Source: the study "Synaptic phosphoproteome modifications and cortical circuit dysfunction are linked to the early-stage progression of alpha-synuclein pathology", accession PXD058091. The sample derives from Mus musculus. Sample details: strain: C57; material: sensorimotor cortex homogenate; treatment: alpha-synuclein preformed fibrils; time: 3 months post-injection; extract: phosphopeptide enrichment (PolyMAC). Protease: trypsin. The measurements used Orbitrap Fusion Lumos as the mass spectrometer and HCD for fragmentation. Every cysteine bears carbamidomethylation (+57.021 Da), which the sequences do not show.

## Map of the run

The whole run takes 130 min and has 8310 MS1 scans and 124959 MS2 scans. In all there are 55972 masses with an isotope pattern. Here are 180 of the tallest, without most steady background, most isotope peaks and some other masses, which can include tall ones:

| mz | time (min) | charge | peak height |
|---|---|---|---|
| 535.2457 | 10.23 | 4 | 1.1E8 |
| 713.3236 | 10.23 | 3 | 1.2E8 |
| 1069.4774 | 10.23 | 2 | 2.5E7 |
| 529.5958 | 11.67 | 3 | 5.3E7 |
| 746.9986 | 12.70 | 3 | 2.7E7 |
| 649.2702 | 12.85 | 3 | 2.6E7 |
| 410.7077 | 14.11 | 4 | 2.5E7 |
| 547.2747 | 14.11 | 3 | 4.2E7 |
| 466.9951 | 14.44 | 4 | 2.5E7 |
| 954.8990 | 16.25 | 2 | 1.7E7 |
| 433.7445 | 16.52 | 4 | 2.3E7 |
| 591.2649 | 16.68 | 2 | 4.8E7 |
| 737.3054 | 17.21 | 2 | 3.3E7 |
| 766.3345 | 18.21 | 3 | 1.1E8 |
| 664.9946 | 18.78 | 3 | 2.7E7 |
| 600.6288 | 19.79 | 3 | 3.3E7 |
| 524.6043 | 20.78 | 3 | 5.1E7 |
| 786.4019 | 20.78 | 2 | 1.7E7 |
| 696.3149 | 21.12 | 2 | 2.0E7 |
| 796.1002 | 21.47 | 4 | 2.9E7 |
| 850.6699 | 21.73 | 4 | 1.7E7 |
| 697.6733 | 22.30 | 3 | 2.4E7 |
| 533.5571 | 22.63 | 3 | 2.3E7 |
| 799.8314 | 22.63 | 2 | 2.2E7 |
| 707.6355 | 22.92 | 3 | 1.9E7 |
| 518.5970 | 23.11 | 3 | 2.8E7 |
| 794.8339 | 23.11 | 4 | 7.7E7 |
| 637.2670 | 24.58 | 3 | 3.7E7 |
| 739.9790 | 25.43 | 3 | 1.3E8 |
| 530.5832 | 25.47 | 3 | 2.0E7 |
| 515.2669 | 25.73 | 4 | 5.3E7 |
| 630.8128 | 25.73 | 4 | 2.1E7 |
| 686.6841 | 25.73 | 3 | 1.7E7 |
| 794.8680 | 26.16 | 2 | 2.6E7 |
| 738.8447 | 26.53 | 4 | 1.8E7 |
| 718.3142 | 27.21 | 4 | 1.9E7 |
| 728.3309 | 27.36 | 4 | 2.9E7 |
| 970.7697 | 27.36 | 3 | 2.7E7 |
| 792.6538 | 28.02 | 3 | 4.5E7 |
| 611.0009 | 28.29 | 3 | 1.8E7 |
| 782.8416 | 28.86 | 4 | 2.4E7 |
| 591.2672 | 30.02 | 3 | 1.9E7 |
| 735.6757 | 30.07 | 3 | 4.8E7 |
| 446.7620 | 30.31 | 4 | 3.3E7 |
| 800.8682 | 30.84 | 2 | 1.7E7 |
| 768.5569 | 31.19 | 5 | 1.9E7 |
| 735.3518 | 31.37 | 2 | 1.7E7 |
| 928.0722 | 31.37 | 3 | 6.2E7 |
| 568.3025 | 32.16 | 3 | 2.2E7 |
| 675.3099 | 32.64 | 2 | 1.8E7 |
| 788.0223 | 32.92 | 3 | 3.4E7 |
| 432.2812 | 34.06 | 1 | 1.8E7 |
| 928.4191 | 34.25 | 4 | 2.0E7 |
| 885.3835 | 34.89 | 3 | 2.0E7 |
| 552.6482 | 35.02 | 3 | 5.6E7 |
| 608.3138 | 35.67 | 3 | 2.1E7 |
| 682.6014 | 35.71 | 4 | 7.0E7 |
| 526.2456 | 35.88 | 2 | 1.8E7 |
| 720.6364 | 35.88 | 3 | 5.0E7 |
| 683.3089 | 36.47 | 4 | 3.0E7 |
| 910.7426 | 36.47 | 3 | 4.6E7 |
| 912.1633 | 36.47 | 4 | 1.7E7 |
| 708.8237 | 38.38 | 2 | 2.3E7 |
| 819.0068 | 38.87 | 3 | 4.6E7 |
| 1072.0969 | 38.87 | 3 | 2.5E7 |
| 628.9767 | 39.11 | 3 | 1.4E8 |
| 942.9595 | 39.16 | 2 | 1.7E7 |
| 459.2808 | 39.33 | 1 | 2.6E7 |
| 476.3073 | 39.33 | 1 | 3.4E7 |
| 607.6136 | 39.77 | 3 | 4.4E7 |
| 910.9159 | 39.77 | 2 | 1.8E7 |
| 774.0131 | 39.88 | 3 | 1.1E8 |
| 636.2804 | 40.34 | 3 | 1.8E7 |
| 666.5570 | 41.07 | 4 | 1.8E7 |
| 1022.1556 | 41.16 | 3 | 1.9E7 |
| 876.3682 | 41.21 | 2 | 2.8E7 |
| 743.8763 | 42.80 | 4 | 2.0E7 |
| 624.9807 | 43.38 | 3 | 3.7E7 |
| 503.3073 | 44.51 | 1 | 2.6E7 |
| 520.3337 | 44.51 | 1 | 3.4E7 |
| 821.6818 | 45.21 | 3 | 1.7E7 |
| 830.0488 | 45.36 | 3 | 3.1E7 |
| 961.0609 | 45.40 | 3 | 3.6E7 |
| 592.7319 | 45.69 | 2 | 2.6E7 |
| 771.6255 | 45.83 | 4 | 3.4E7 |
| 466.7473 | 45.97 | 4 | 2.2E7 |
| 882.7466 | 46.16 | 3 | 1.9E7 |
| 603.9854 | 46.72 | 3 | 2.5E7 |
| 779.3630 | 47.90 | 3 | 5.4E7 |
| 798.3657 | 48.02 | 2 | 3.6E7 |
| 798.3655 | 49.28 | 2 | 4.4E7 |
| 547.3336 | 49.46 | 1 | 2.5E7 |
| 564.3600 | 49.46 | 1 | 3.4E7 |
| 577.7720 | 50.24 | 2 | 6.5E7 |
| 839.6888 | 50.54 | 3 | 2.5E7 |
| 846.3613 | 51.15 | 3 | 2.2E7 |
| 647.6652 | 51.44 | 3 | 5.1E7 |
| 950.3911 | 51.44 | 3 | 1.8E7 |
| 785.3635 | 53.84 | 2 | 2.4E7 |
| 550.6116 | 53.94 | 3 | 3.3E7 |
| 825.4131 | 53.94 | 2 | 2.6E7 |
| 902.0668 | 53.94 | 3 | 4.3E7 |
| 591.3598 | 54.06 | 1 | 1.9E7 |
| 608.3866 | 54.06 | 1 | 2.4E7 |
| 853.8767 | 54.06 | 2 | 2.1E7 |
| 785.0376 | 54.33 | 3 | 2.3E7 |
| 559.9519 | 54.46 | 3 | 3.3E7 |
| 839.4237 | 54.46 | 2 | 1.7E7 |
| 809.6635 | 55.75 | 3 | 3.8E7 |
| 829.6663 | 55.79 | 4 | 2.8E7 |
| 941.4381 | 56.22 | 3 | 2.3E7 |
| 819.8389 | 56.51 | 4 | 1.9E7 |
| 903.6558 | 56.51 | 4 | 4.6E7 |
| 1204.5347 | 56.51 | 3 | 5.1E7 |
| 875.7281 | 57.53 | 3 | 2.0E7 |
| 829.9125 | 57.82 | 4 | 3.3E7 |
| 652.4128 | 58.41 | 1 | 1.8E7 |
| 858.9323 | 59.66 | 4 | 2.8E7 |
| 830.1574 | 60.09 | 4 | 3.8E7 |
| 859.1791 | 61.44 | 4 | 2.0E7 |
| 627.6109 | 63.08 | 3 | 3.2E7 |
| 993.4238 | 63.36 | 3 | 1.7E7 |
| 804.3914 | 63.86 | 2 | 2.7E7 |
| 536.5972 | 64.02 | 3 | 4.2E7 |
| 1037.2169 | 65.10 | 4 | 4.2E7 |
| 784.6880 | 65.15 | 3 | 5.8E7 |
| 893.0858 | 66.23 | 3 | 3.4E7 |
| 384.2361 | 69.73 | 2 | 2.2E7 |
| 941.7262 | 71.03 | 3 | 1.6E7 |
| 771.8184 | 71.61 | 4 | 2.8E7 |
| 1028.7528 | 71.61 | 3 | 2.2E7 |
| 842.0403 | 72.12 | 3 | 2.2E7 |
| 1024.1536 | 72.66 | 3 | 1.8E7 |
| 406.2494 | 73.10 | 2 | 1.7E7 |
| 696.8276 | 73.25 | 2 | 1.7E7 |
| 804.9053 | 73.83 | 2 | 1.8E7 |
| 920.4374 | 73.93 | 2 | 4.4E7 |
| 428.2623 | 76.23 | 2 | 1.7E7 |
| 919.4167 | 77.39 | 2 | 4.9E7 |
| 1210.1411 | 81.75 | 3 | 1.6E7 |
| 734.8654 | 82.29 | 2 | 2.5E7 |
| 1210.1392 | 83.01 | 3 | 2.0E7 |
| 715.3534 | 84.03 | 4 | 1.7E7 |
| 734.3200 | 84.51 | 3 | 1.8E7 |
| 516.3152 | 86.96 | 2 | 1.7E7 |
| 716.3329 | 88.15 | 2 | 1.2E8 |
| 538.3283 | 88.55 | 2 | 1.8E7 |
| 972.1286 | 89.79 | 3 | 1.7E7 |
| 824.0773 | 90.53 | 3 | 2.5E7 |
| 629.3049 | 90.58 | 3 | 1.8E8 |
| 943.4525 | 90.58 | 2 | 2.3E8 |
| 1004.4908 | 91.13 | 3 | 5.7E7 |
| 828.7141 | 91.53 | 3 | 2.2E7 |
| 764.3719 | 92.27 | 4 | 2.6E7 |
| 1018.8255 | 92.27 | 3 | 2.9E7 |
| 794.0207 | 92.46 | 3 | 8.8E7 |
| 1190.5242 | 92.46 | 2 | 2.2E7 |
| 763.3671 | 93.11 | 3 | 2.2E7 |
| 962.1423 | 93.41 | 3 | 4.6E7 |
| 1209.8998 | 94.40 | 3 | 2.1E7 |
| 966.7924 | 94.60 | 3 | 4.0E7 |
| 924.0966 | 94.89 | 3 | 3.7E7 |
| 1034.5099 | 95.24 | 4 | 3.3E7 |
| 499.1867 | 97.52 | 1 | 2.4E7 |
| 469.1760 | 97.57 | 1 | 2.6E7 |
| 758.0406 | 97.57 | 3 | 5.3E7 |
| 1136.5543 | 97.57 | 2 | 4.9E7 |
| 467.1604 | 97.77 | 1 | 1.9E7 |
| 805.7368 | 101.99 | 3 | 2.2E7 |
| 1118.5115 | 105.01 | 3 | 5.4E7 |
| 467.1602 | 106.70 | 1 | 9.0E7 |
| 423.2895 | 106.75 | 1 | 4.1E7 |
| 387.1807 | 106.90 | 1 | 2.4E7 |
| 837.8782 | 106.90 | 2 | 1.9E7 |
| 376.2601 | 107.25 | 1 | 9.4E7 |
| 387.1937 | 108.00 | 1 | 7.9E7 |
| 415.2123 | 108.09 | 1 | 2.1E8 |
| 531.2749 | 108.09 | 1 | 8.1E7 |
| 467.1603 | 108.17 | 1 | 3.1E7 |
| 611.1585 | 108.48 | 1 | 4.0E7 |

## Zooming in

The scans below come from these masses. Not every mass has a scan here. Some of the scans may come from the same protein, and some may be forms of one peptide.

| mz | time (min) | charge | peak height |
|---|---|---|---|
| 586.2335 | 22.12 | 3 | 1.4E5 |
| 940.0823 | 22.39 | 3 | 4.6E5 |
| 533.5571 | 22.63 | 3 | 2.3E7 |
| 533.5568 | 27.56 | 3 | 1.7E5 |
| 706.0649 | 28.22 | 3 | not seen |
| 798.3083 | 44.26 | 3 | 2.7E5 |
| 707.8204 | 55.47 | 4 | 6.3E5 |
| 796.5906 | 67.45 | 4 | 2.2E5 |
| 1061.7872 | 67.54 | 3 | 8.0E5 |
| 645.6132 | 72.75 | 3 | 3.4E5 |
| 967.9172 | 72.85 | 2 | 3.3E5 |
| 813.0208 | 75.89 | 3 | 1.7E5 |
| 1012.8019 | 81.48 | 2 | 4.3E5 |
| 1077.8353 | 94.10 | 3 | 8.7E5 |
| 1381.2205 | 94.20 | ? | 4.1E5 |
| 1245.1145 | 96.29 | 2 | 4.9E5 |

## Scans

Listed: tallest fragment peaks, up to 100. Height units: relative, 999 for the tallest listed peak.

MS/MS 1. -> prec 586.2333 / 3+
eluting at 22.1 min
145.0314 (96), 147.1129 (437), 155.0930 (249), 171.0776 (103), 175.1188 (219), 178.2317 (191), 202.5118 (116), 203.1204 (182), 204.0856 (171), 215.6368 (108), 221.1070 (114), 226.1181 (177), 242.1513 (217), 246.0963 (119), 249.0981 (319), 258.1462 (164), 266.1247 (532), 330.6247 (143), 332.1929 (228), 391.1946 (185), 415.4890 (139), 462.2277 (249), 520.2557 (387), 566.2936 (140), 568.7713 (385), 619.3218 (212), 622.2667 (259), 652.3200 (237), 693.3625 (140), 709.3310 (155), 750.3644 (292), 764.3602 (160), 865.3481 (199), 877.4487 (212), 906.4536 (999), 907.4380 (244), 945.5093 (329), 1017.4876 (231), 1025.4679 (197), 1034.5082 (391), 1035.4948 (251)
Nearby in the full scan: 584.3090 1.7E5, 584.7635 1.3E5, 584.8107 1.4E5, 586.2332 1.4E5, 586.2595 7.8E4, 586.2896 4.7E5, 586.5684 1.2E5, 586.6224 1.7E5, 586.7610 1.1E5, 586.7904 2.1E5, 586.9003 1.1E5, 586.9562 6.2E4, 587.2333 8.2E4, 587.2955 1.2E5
Identified fragments:
- y1+, 175.1188
- y3+, 391.1946
- y4+, 462.2277
- y5+, 622.2667
- y8+, 865.3481
- b4++, 266.1247
- a2+, 203.1204
Putative IDs:
#1 MVYHS(ph)PPGGECASER (confidence 85%)
#2 MVY(ph)HSPPGGECASER (confidence 5%)
The fragments leave the site open.

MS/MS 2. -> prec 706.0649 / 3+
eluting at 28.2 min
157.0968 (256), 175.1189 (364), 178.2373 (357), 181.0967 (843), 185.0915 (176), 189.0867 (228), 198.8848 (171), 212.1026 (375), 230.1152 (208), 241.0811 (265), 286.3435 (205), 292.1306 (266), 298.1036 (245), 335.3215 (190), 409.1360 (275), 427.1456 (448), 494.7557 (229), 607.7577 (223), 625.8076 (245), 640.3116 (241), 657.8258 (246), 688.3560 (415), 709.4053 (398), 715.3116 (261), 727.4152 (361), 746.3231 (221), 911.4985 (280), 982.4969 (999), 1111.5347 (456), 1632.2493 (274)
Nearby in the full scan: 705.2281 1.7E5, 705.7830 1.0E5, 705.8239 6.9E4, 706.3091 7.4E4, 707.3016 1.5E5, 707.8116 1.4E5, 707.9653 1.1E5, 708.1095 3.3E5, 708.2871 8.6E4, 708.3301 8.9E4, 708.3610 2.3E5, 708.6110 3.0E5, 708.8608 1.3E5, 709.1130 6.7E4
Identified fragments: nothing assigned
Putative IDs: not identified

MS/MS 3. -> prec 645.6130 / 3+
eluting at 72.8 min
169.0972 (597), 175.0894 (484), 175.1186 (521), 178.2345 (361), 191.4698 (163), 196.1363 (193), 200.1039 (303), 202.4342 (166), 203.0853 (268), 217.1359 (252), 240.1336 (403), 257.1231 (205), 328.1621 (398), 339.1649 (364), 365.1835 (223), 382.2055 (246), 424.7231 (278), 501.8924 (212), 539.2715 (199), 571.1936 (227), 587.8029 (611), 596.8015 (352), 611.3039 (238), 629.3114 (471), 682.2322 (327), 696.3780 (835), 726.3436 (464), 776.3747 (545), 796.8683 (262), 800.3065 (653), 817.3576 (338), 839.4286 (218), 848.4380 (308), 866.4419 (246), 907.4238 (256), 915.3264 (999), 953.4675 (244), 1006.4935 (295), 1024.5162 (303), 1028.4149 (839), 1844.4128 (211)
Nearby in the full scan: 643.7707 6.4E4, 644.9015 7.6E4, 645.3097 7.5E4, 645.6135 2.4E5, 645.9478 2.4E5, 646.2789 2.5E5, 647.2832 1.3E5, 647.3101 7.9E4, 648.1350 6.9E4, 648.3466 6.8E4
Identified fragments:
- y4+, 571.1936
- y6+, 800.3065
- y7+, 915.3264
- y8+, 1028.4149
- b2+, 203.0853
- b6+, 629.3114
- b7+, 776.3747
- b8+, 907.4238
- y5-NH3+, 682.2322
- y7-H3PO4+, 817.3576
- b6-H2O+, 611.3039
- a2+, 175.0894
- int. AQQ, 328.1621
Putative IDs:
#1 AMAQQVFMLDTQCS(ph)PK (confidence 90%)

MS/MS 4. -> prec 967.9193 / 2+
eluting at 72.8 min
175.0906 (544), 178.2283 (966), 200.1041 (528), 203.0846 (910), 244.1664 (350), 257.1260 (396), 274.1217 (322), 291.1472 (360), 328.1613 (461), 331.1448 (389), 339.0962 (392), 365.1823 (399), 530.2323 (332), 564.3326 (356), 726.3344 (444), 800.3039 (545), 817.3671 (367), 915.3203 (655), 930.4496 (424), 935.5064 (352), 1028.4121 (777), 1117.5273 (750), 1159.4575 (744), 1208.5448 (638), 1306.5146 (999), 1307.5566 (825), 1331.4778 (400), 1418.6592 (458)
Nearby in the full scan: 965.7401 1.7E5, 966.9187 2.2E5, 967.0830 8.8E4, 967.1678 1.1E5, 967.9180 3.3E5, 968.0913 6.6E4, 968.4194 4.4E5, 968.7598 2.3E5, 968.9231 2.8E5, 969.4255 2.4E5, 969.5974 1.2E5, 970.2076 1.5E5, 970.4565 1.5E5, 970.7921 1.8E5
The same neutral mass as scan 3, in a different charge state and at about the same time. Shared peaks include scan 3's b2+, y6+, y7+ and y8+.
Identified fragments:
- y2+, 244.1664
- y6+, 800.3039
- y7+, 915.3203
- y8+, 1028.4121
- y9+, 1159.4575
- y10+, 1306.5146
- b2+, 203.0846
- b3+, 274.1217
- b5+, 530.2323
- y7-H3PO4+, 817.3671
- y8-H3PO4+, 930.4496
- y10-H3PO4+, 1208.5448
- b10-H2O+, 1117.5273
- a2+, 175.0906
- int. AQ, 200.1041
- int. QQ, 257.1260
- int. AQQ, 328.1613
- int. MAQ, 331.1448
Putative IDs:
#1 AMAQQVFMLDTQCS(ph)PK (confidence 98%)

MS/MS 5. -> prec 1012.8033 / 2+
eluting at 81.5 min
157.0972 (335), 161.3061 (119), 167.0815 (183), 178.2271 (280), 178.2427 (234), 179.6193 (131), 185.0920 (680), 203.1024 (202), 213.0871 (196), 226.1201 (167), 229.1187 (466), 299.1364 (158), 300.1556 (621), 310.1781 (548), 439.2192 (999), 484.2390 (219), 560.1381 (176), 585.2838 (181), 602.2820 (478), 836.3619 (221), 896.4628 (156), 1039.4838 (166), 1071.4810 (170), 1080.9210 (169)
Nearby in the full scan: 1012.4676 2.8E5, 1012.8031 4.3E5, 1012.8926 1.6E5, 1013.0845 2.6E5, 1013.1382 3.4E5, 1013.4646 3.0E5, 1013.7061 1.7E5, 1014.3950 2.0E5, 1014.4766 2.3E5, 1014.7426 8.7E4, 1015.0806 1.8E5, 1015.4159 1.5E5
Identified fragments: nothing assigned
Putative IDs: no peptide assigned

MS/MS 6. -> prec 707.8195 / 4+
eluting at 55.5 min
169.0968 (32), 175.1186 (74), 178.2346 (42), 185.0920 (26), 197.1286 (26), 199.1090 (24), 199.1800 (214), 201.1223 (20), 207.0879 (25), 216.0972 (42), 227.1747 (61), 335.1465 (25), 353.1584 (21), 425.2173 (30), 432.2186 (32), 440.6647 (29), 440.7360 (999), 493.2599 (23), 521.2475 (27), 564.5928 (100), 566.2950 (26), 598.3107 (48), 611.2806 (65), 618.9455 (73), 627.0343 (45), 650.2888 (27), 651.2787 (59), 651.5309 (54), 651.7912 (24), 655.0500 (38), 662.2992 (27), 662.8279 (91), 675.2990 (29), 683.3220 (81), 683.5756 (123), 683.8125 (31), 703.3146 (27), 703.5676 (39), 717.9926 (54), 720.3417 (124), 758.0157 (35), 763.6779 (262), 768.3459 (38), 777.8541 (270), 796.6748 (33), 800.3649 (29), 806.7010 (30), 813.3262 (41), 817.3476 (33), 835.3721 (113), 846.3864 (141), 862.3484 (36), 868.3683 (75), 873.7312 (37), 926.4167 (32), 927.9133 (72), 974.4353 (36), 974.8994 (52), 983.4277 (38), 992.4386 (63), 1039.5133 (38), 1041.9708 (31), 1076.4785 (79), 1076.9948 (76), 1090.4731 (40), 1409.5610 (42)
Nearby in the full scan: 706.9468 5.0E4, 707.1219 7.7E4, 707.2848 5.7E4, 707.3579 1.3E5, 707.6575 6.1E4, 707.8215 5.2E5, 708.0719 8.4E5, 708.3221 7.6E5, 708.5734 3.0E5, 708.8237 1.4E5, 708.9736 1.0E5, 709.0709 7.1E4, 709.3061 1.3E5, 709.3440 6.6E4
Identified fragments:
- y1+, 175.1186
- y3+, 425.2173
- y5+, 611.2806
- y7++, 440.7360
- y10++, 598.3107
- y11++, 662.8279
- y12++, 720.3417
- y13++, 777.8541
- y14++, 846.3864
- y14+++, 564.5928
- y15++, 927.9133
- y15+++, 618.9455
- y16++, 992.4386
- y17++, 1041.9708
- y21++++, 651.2787
- b2+, 227.1747
- b8+, 974.4353
- b16++, 974.8994
- y7-NH3++, 432.2186
- y16-H2O++, 983.4277
- y18-H3PO4++, 1076.4785
- b9-H3PO4+, 1039.5133
- b13-H3PO4++, 768.3459
- a2+, 199.1800
- precursor-H3PO4++++, 683.3220
- precursor-H2O++++, 703.3146
- precursor-NH3++++, 703.5676
- int. LS, 201.1223
- int. SQ, 216.0972
- int. SQH-H2O, 335.1465
- int. SQH, 353.1584
- y21++++ isotope, 651.5309
- precursor-H3PO4++++ isotope, 683.5756
Putative IDs:
#1 LLSQHS(ph)VEYHDDELSDLRGESYR (confidence 80%)
#2 LLS(ph)QHSVEYHDDELSDLRGESYR (confidence 15%)
The fragments leave the site open.

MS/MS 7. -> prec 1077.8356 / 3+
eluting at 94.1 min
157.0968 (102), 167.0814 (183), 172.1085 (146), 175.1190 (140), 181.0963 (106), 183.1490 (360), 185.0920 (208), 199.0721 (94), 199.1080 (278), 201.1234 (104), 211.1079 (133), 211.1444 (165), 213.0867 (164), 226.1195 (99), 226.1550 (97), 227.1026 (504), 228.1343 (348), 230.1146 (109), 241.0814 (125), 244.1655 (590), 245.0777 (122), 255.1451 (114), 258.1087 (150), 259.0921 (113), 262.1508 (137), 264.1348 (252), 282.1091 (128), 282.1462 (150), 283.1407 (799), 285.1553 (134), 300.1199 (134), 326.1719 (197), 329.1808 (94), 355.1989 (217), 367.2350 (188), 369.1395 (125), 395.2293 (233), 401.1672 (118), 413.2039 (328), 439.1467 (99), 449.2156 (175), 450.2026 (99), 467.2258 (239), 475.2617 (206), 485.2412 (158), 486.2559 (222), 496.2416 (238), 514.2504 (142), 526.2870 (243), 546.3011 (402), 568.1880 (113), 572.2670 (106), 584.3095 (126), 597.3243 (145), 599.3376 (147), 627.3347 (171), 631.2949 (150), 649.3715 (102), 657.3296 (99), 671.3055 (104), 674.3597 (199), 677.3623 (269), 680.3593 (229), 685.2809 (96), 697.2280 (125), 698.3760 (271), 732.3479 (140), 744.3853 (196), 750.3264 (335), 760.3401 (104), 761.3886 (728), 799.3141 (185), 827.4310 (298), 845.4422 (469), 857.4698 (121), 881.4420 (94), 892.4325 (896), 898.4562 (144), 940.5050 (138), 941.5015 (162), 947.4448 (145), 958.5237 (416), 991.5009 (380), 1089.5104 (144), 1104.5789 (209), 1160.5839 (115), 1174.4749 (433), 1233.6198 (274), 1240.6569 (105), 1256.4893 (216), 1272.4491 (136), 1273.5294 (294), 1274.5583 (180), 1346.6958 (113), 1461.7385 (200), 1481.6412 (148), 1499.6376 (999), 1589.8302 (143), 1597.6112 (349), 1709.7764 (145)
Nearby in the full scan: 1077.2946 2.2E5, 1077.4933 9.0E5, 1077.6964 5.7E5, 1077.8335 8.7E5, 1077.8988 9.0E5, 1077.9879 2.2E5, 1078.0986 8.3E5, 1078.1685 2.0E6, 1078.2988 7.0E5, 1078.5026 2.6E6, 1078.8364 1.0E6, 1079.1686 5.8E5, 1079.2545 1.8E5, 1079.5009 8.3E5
Identified fragments:
- y2+, 244.1655
- y5+, 631.2949
- y6+, 760.3401
- y10+, 1272.4491
- y13+, 1597.6112
- y13++, 799.3141
- b2+, 199.1080
- b4+, 401.1672
- b5+, 514.2504
- b6+, 627.3347
- b7+, 698.3760
- b8+, 845.4422
- b9+, 958.5237
- b12+, 1240.6569
- y2-H2O+, 226.1550
- y3-H2O+, 355.1989
- y10-H3PO4+, 1174.4749
- y13-H3PO4+, 1499.6376
- y13-H3PO4++, 750.3264
- y15-H3PO4+, 1709.7764
- b2-H2O+, 181.0963
- b5-H2O+, 496.2416
- b7-H2O+, 680.3593
- b8-H2O+, 827.4310
- b9-H2O+, 940.5050
- a5+, 486.2559
- a6+, 599.3376
- int. PSP-H2O, 264.1348
- int. PDS-H2O, 282.1091
- int. PSP, 282.1462
- int. PGQ, 283.1407
- int. PDS, 300.1199
- int. PEV, 326.1719
- int. PSPI, 395.2293
- int. PDSL, 413.2039
- int. PGQPS, 467.2258
- int. PDSLI, 526.2870
- int. PDSLIA, 597.3243
- b9-H2O+ isotope, 941.5015
Putative IDs:
#1 TPDSLIAFIPGQPSPIPEVSEES(ph)EEEEPK (confidence 70%)
#2 TPDSLIAFIPGQPSPIPEVS(ph)EESEEEEPK (confidence 25%)
The fragments leave the site open.

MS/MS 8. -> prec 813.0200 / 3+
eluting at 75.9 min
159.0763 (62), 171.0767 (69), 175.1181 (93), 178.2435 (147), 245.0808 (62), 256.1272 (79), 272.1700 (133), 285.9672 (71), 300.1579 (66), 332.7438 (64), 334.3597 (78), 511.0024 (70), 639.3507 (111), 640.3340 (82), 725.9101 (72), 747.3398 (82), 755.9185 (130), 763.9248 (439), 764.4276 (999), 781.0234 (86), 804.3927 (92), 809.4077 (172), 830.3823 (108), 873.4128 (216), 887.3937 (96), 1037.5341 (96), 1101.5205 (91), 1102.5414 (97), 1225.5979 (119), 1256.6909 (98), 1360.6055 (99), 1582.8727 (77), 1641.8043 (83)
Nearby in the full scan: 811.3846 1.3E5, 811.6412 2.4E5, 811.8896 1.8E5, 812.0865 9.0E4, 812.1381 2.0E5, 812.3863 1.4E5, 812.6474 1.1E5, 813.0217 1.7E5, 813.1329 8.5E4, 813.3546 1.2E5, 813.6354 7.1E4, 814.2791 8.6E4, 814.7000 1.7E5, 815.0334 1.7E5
Identified fragments: nothing assigned
Putative IDs: unassigned

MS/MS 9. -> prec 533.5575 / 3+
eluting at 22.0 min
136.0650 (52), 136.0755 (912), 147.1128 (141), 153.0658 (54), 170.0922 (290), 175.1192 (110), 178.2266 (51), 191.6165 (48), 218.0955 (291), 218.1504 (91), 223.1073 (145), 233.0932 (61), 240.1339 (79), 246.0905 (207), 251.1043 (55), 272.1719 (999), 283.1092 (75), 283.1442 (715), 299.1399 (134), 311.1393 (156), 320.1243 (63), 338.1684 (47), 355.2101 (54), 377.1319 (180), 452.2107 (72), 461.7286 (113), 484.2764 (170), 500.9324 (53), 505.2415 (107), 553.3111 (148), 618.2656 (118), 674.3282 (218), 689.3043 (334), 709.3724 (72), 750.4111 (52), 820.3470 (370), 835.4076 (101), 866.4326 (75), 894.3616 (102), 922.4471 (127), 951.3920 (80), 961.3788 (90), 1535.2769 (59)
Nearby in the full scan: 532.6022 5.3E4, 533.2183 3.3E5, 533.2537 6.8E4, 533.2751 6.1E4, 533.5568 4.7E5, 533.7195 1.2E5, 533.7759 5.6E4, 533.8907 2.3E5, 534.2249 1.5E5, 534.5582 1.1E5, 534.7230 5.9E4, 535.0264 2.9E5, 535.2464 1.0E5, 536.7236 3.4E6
Identified fragments:
- y1+, 147.1128
- y2+, 218.1504
- y3+, 355.2101
- y5+, 553.3111
- y8+, 894.3616
- y9+, 951.3920
- b2+, 311.1393
- y7-H3PO4+, 709.3724
- a2+, 283.1442
- imm Y, 136.0755
Putative IDs:
#1 FYYSSGSSS(ph)PTHAK (confidence 70%)
#2 FYYSSGSS(ph)SPTHAK (confidence 20%)
#3 FYYSSGS(ph)SSPTHAK (confidence 5%)
The fragments leave the site open.
Another precursor seems to contribute: NMMAACDPR, 2+, precursor 533.22. Ions: y1+ 175.1192, b2+ 246.0905, y2+ 272.1719, b3+ 377.1319, y5+ 618.2656, y6+ 689.3043, y7+ 820.3470

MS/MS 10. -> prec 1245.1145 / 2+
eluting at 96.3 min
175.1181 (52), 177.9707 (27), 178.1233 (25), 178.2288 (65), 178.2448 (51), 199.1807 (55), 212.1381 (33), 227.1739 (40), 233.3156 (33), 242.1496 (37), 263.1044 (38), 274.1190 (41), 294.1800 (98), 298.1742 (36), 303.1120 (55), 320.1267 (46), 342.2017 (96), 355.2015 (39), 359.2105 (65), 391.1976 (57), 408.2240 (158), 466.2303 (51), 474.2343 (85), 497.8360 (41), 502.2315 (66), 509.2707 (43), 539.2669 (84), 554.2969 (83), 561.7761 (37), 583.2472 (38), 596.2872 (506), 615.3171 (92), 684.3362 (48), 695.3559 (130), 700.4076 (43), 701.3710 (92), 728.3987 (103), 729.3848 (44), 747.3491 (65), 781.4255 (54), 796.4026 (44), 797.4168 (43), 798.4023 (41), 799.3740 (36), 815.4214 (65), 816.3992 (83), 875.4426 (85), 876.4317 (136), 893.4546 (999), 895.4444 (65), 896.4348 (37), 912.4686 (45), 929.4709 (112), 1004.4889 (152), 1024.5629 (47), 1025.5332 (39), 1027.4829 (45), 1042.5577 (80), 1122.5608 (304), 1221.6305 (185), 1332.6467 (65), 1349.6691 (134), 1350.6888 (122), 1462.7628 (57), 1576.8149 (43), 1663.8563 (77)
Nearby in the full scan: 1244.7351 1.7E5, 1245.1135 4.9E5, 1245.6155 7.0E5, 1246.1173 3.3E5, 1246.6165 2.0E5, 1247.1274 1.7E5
Identified fragments:
- y2+, 294.1800
- y3+, 408.2240
- y4+, 539.2669
- y5+, 596.2872
- y6+, 695.3559
- y7+, 796.4026
- y8+, 893.4546
- y10+, 1122.5608
- y11+, 1221.6305
- y12+, 1349.6691
- y13+, 1462.7628
- y14+, 1576.8149
- y15+, 1663.8563
- b2+, 227.1739
- b3+, 342.2017
- y3-NH3+, 391.1976
- y8-H2O+, 875.4426
- y8-NH3+, 876.4317
- y9-NH3+, 1004.4889
- y12-NH3+, 1332.6467
- y19-H3PO4++, 1025.5332
- b6-H3PO4+, 615.3171
- b7-H3PO4+, 728.3987
- b8-H3PO4+, 815.4214
- b9-H3PO4+, 929.4709
- b10-H3PO4+, 1042.5577
- a2+, 199.1807
- int. LQ, 242.1496
- int. DF, 263.1044
- int. PTV, 298.1742
- int. GMN, 303.1120
- int. DFG, 320.1267
Putative IDs:
#1 LLDFGS(ph)LSNLQVTQPTVGMNFK (confidence 90%)
#2 LLDFGSLS(ph)NLQVTQPTVGMNFK (confidence 5%)
The fragments leave the site open.

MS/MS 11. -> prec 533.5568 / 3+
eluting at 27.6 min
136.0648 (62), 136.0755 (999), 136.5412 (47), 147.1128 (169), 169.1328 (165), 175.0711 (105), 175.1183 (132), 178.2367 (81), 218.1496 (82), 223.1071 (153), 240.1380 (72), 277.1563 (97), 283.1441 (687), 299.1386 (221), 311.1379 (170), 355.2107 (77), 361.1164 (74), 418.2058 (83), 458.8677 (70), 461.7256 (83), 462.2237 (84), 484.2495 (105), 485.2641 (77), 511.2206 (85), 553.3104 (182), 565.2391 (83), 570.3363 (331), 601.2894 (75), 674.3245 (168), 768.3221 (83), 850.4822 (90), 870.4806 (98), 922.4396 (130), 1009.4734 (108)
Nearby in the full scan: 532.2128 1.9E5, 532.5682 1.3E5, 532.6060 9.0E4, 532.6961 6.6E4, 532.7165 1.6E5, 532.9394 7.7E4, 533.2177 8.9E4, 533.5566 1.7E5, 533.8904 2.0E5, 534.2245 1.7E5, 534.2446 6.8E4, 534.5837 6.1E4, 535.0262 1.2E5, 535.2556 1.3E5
Identified fragments:
- y1+, 147.1128
- y2+, 218.1496
- y3+, 355.2107
- y5+, 553.3104
- y5++, 277.1563
- b2+, 311.1379
- a2+, 283.1441
- int. SS, 175.0711
- imm Y, 136.0755
Putative IDs:
#1 FYYSSGSSS(ph)PTHAK (confidence 30%)
#2 FYYSSGS(ph)SSPTHAK (confidence 15%)
#3 FYYSSGSS(ph)SPTHAK (confidence 10%)
#4 FYYSS(ph)GSSSPTHAK (confidence 10%)
The fragments leave the site open.

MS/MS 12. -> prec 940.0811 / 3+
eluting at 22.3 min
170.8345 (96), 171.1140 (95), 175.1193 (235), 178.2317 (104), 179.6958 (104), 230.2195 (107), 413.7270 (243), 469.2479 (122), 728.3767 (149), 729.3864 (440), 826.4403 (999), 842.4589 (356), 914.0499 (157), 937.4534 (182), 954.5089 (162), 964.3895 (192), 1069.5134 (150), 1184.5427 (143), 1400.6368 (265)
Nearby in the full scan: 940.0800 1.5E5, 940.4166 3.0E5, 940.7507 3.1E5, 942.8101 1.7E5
Identified fragments:
- y1+, 175.1193
- y6+, 729.3864
- y7+, 826.4403
- y7++, 413.7270
- y8+, 954.5089
- y9+, 1069.5134
- y10+, 1184.5427
- y12+, 1400.6368
- b8+, 964.3895
- y8-NH3++, 469.2479
Putative IDs:
#1 SNS(ph)PENRVPTQQSEDDQPPEEAKR (confidence 70%)
#2 S(ph)NSPENRVPTQQSEDDQPPEEAKR (confidence 20%)
The fragments leave the site open.

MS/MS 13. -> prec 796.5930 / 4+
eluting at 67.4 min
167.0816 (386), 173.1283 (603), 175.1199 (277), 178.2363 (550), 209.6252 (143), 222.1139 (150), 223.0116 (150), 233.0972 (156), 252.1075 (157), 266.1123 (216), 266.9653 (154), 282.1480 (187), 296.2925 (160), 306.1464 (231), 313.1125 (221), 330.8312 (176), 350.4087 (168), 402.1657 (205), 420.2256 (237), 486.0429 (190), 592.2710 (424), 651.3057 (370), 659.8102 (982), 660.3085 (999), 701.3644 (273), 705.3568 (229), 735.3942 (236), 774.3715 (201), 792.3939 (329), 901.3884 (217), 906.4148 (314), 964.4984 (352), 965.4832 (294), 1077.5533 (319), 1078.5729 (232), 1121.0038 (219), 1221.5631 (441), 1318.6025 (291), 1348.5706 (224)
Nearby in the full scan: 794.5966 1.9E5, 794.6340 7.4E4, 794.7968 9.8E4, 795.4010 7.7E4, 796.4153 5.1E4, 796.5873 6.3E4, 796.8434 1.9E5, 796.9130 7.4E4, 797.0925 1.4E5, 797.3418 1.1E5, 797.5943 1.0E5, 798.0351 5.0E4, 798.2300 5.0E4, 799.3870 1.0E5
Identified fragments:
- y1+, 175.1199
- y5+, 592.2710
- y6+, 705.3568
- y7+, 792.3939
- y11+, 1221.5631
- y12+, 1318.6025
- y12++, 659.8102
- y7-H2O+, 774.3715
- y12-NH3++, 651.3057
- b13-H3PO4+, 1348.5706
- int. SPP, 282.1480
- int. PPPQ, 420.2256
- y12++ isotope, 660.3085
Putative IDs:
#1 S(ph)LTEMSSDFGHSSPPPQPPSMNSLSSENR (confidence 35%)
#2 SLTEMSSDFGHSS(ph)PPPQPPSMNSLSSENR (confidence 20%)
#3 SLTEMS(ph)SDFGHSSPPPQPPSMNSLSSENR (confidence 10%)
#4 SLT(ph)EMSSDFGHSSPPPQPPSMNSLSSENR (confidence 10%)
The fragments leave the site open.

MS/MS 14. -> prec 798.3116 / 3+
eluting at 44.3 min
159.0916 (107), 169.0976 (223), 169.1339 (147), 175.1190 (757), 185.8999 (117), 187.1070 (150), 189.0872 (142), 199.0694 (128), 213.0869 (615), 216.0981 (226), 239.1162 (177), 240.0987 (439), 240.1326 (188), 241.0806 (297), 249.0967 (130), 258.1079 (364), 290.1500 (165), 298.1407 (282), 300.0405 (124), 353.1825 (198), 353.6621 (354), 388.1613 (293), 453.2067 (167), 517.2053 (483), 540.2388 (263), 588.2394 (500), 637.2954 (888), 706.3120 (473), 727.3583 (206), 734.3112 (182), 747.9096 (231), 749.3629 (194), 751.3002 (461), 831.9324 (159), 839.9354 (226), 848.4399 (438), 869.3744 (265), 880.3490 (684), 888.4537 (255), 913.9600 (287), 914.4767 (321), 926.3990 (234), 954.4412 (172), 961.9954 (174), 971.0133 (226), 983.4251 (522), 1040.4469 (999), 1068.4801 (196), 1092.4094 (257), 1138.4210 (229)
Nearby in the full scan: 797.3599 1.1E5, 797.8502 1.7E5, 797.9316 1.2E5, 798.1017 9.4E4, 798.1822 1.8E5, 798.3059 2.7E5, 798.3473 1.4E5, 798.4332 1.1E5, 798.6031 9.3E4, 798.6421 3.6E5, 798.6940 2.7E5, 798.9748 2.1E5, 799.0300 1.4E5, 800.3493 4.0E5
Identified fragments:
- y1+, 175.1190
- y2+, 290.1500
- y3+, 453.2067
- y4+, 540.2388
- y5+, 637.2954
- y10+, 1138.4210
- b3+, 388.1613
- b4+, 517.2053
- b5+, 588.2394
- b6+, 751.3002
- b7+, 880.3490
- b9+, 1092.4094
- y6-H3PO4+, 706.3120
- y6-H3PO4++, 353.6621
- y7-H3PO4+, 869.3744
- y8-H3PO4+, 926.3990
- y9-H3PO4+, 983.4251
- y10-H3PO4+, 1040.4469
- int. PD, 213.0869
Putative IDs:
#1 SYHEAYEPDYGGGYS(ph)PSYDR (confidence 99%)

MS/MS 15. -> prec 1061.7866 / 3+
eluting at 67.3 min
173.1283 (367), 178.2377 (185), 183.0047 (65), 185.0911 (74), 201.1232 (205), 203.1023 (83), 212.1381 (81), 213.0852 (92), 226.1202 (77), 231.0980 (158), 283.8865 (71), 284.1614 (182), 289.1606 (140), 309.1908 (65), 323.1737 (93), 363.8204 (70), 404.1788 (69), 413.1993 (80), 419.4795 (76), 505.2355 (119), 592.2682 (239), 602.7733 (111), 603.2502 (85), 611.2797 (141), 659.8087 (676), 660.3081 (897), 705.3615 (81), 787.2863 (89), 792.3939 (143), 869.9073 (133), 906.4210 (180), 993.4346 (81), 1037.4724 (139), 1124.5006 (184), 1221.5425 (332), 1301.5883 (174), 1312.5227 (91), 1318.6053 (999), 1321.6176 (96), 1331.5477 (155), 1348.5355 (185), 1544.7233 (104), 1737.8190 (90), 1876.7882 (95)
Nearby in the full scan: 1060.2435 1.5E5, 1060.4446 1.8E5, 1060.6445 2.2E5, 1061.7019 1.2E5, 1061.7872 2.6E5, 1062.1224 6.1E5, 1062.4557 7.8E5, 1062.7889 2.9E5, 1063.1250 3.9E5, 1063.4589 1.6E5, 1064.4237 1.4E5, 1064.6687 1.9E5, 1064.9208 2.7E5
Identified fragments:
- y2+, 289.1606
- y4+, 505.2355
- y5+, 592.2682
- y6+, 705.3615
- y7+, 792.3939
- y8+, 906.4210
- y9+, 1037.4724
- y10+, 1124.5006
- y11+, 1221.5425
- y11++, 611.2797
- y12+, 1318.6053
- y12++, 659.8087
- y16+, 1737.8190
- b2+, 201.1232
- y11-NH3++, 602.7733
- y12-NH3+, 1301.5883
- b3-H2O+, 284.1614
- b4-H2O+, 413.1993
- b13-H3PO4+, 1348.5355
- b25-NH3++, 1331.5477
- a2+, 173.1283
- int. PS, 185.0911
- int. TE-CO, 203.1023
- int. TE-H2O, 213.0852
- int. PQ, 226.1202
- int. TE, 231.0980
- int. PPQ, 323.1737
- y12++ isotope, 660.3081
Putative IDs:
#1 SLTEMSSDFGHSS(ph)PPPQPPSMNSLSSENR (confidence 40%)
#2 SLTEMS(ph)SDFGHSSPPPQPPSMNSLSSENR (confidence 15%)
#3 SLTEMSS(ph)DFGHSSPPPQPPSMNSLSSENR (confidence 10%)
#4 SLTEMSSDFGHS(ph)SPPPQPPSMNSLSSENR (confidence 10%)
The fragments leave the site open.

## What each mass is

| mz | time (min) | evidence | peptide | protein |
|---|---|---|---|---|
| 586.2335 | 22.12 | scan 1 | MVYHS(ph)PPGGECASER (site uncertain) | Ank3 |
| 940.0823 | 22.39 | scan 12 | SNS(ph)PENRVPTQQSEDDQPPEEAKR (site uncertain) | Ank3 |
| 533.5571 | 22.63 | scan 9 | FYYSSGSSS(ph)PTHAK (site uncertain) | Cldn11 |
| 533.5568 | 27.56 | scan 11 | FYYSSGSSS(ph)PTHAK (only a guess) | Cldn11, if the peptide is right |
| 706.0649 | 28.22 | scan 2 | unknown | - |
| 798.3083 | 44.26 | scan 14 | SYHEAYEPDYGGGYS(ph)PSYDR | Tjp2 |
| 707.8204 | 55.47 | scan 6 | LLSQHS(ph)VEYHDDELSDLRGESYR (site uncertain) | Ank3 |
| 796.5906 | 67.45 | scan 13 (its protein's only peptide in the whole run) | S(ph)LTEMSSDFGHSSPPPQPPSMNSLSSENR (only a guess) | Cyld, if the peptide is right (rests on one peptide) |
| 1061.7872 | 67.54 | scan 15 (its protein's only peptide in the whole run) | SLTEMSSDFGHSS(ph)PPPQPPSMNSLSSENR (only a guess) | Cyld, if the peptide is right (rests on one peptide) |
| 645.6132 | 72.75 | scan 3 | AMAQQVFMLDTQCS(ph)PK | Arfgef3 |
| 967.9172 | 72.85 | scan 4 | AMAQQVFMLDTQCS(ph)PK | Arfgef3 |
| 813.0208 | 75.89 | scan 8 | unknown | - |
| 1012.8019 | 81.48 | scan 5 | unknown | - |
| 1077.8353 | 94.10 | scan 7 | TPDSLIAFIPGQPSPIPEVSEES(ph)EEEEPK (site uncertain) | Ank3 |
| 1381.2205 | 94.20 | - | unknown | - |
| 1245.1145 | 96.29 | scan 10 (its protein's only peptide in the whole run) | LLDFGS(ph)LSNLQVTQPTVGMNFK (site uncertain) | Rps17 (rests on one peptide) |

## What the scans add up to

- Scans 1, 6, 7 and 12: 4 peptides of 480-kDa ankyrinG (Ank3, W6PPR4). These scans cover residues 2242-2256, 2430-2452, 2660-2683 and 3165-3193 of its 4332 residues.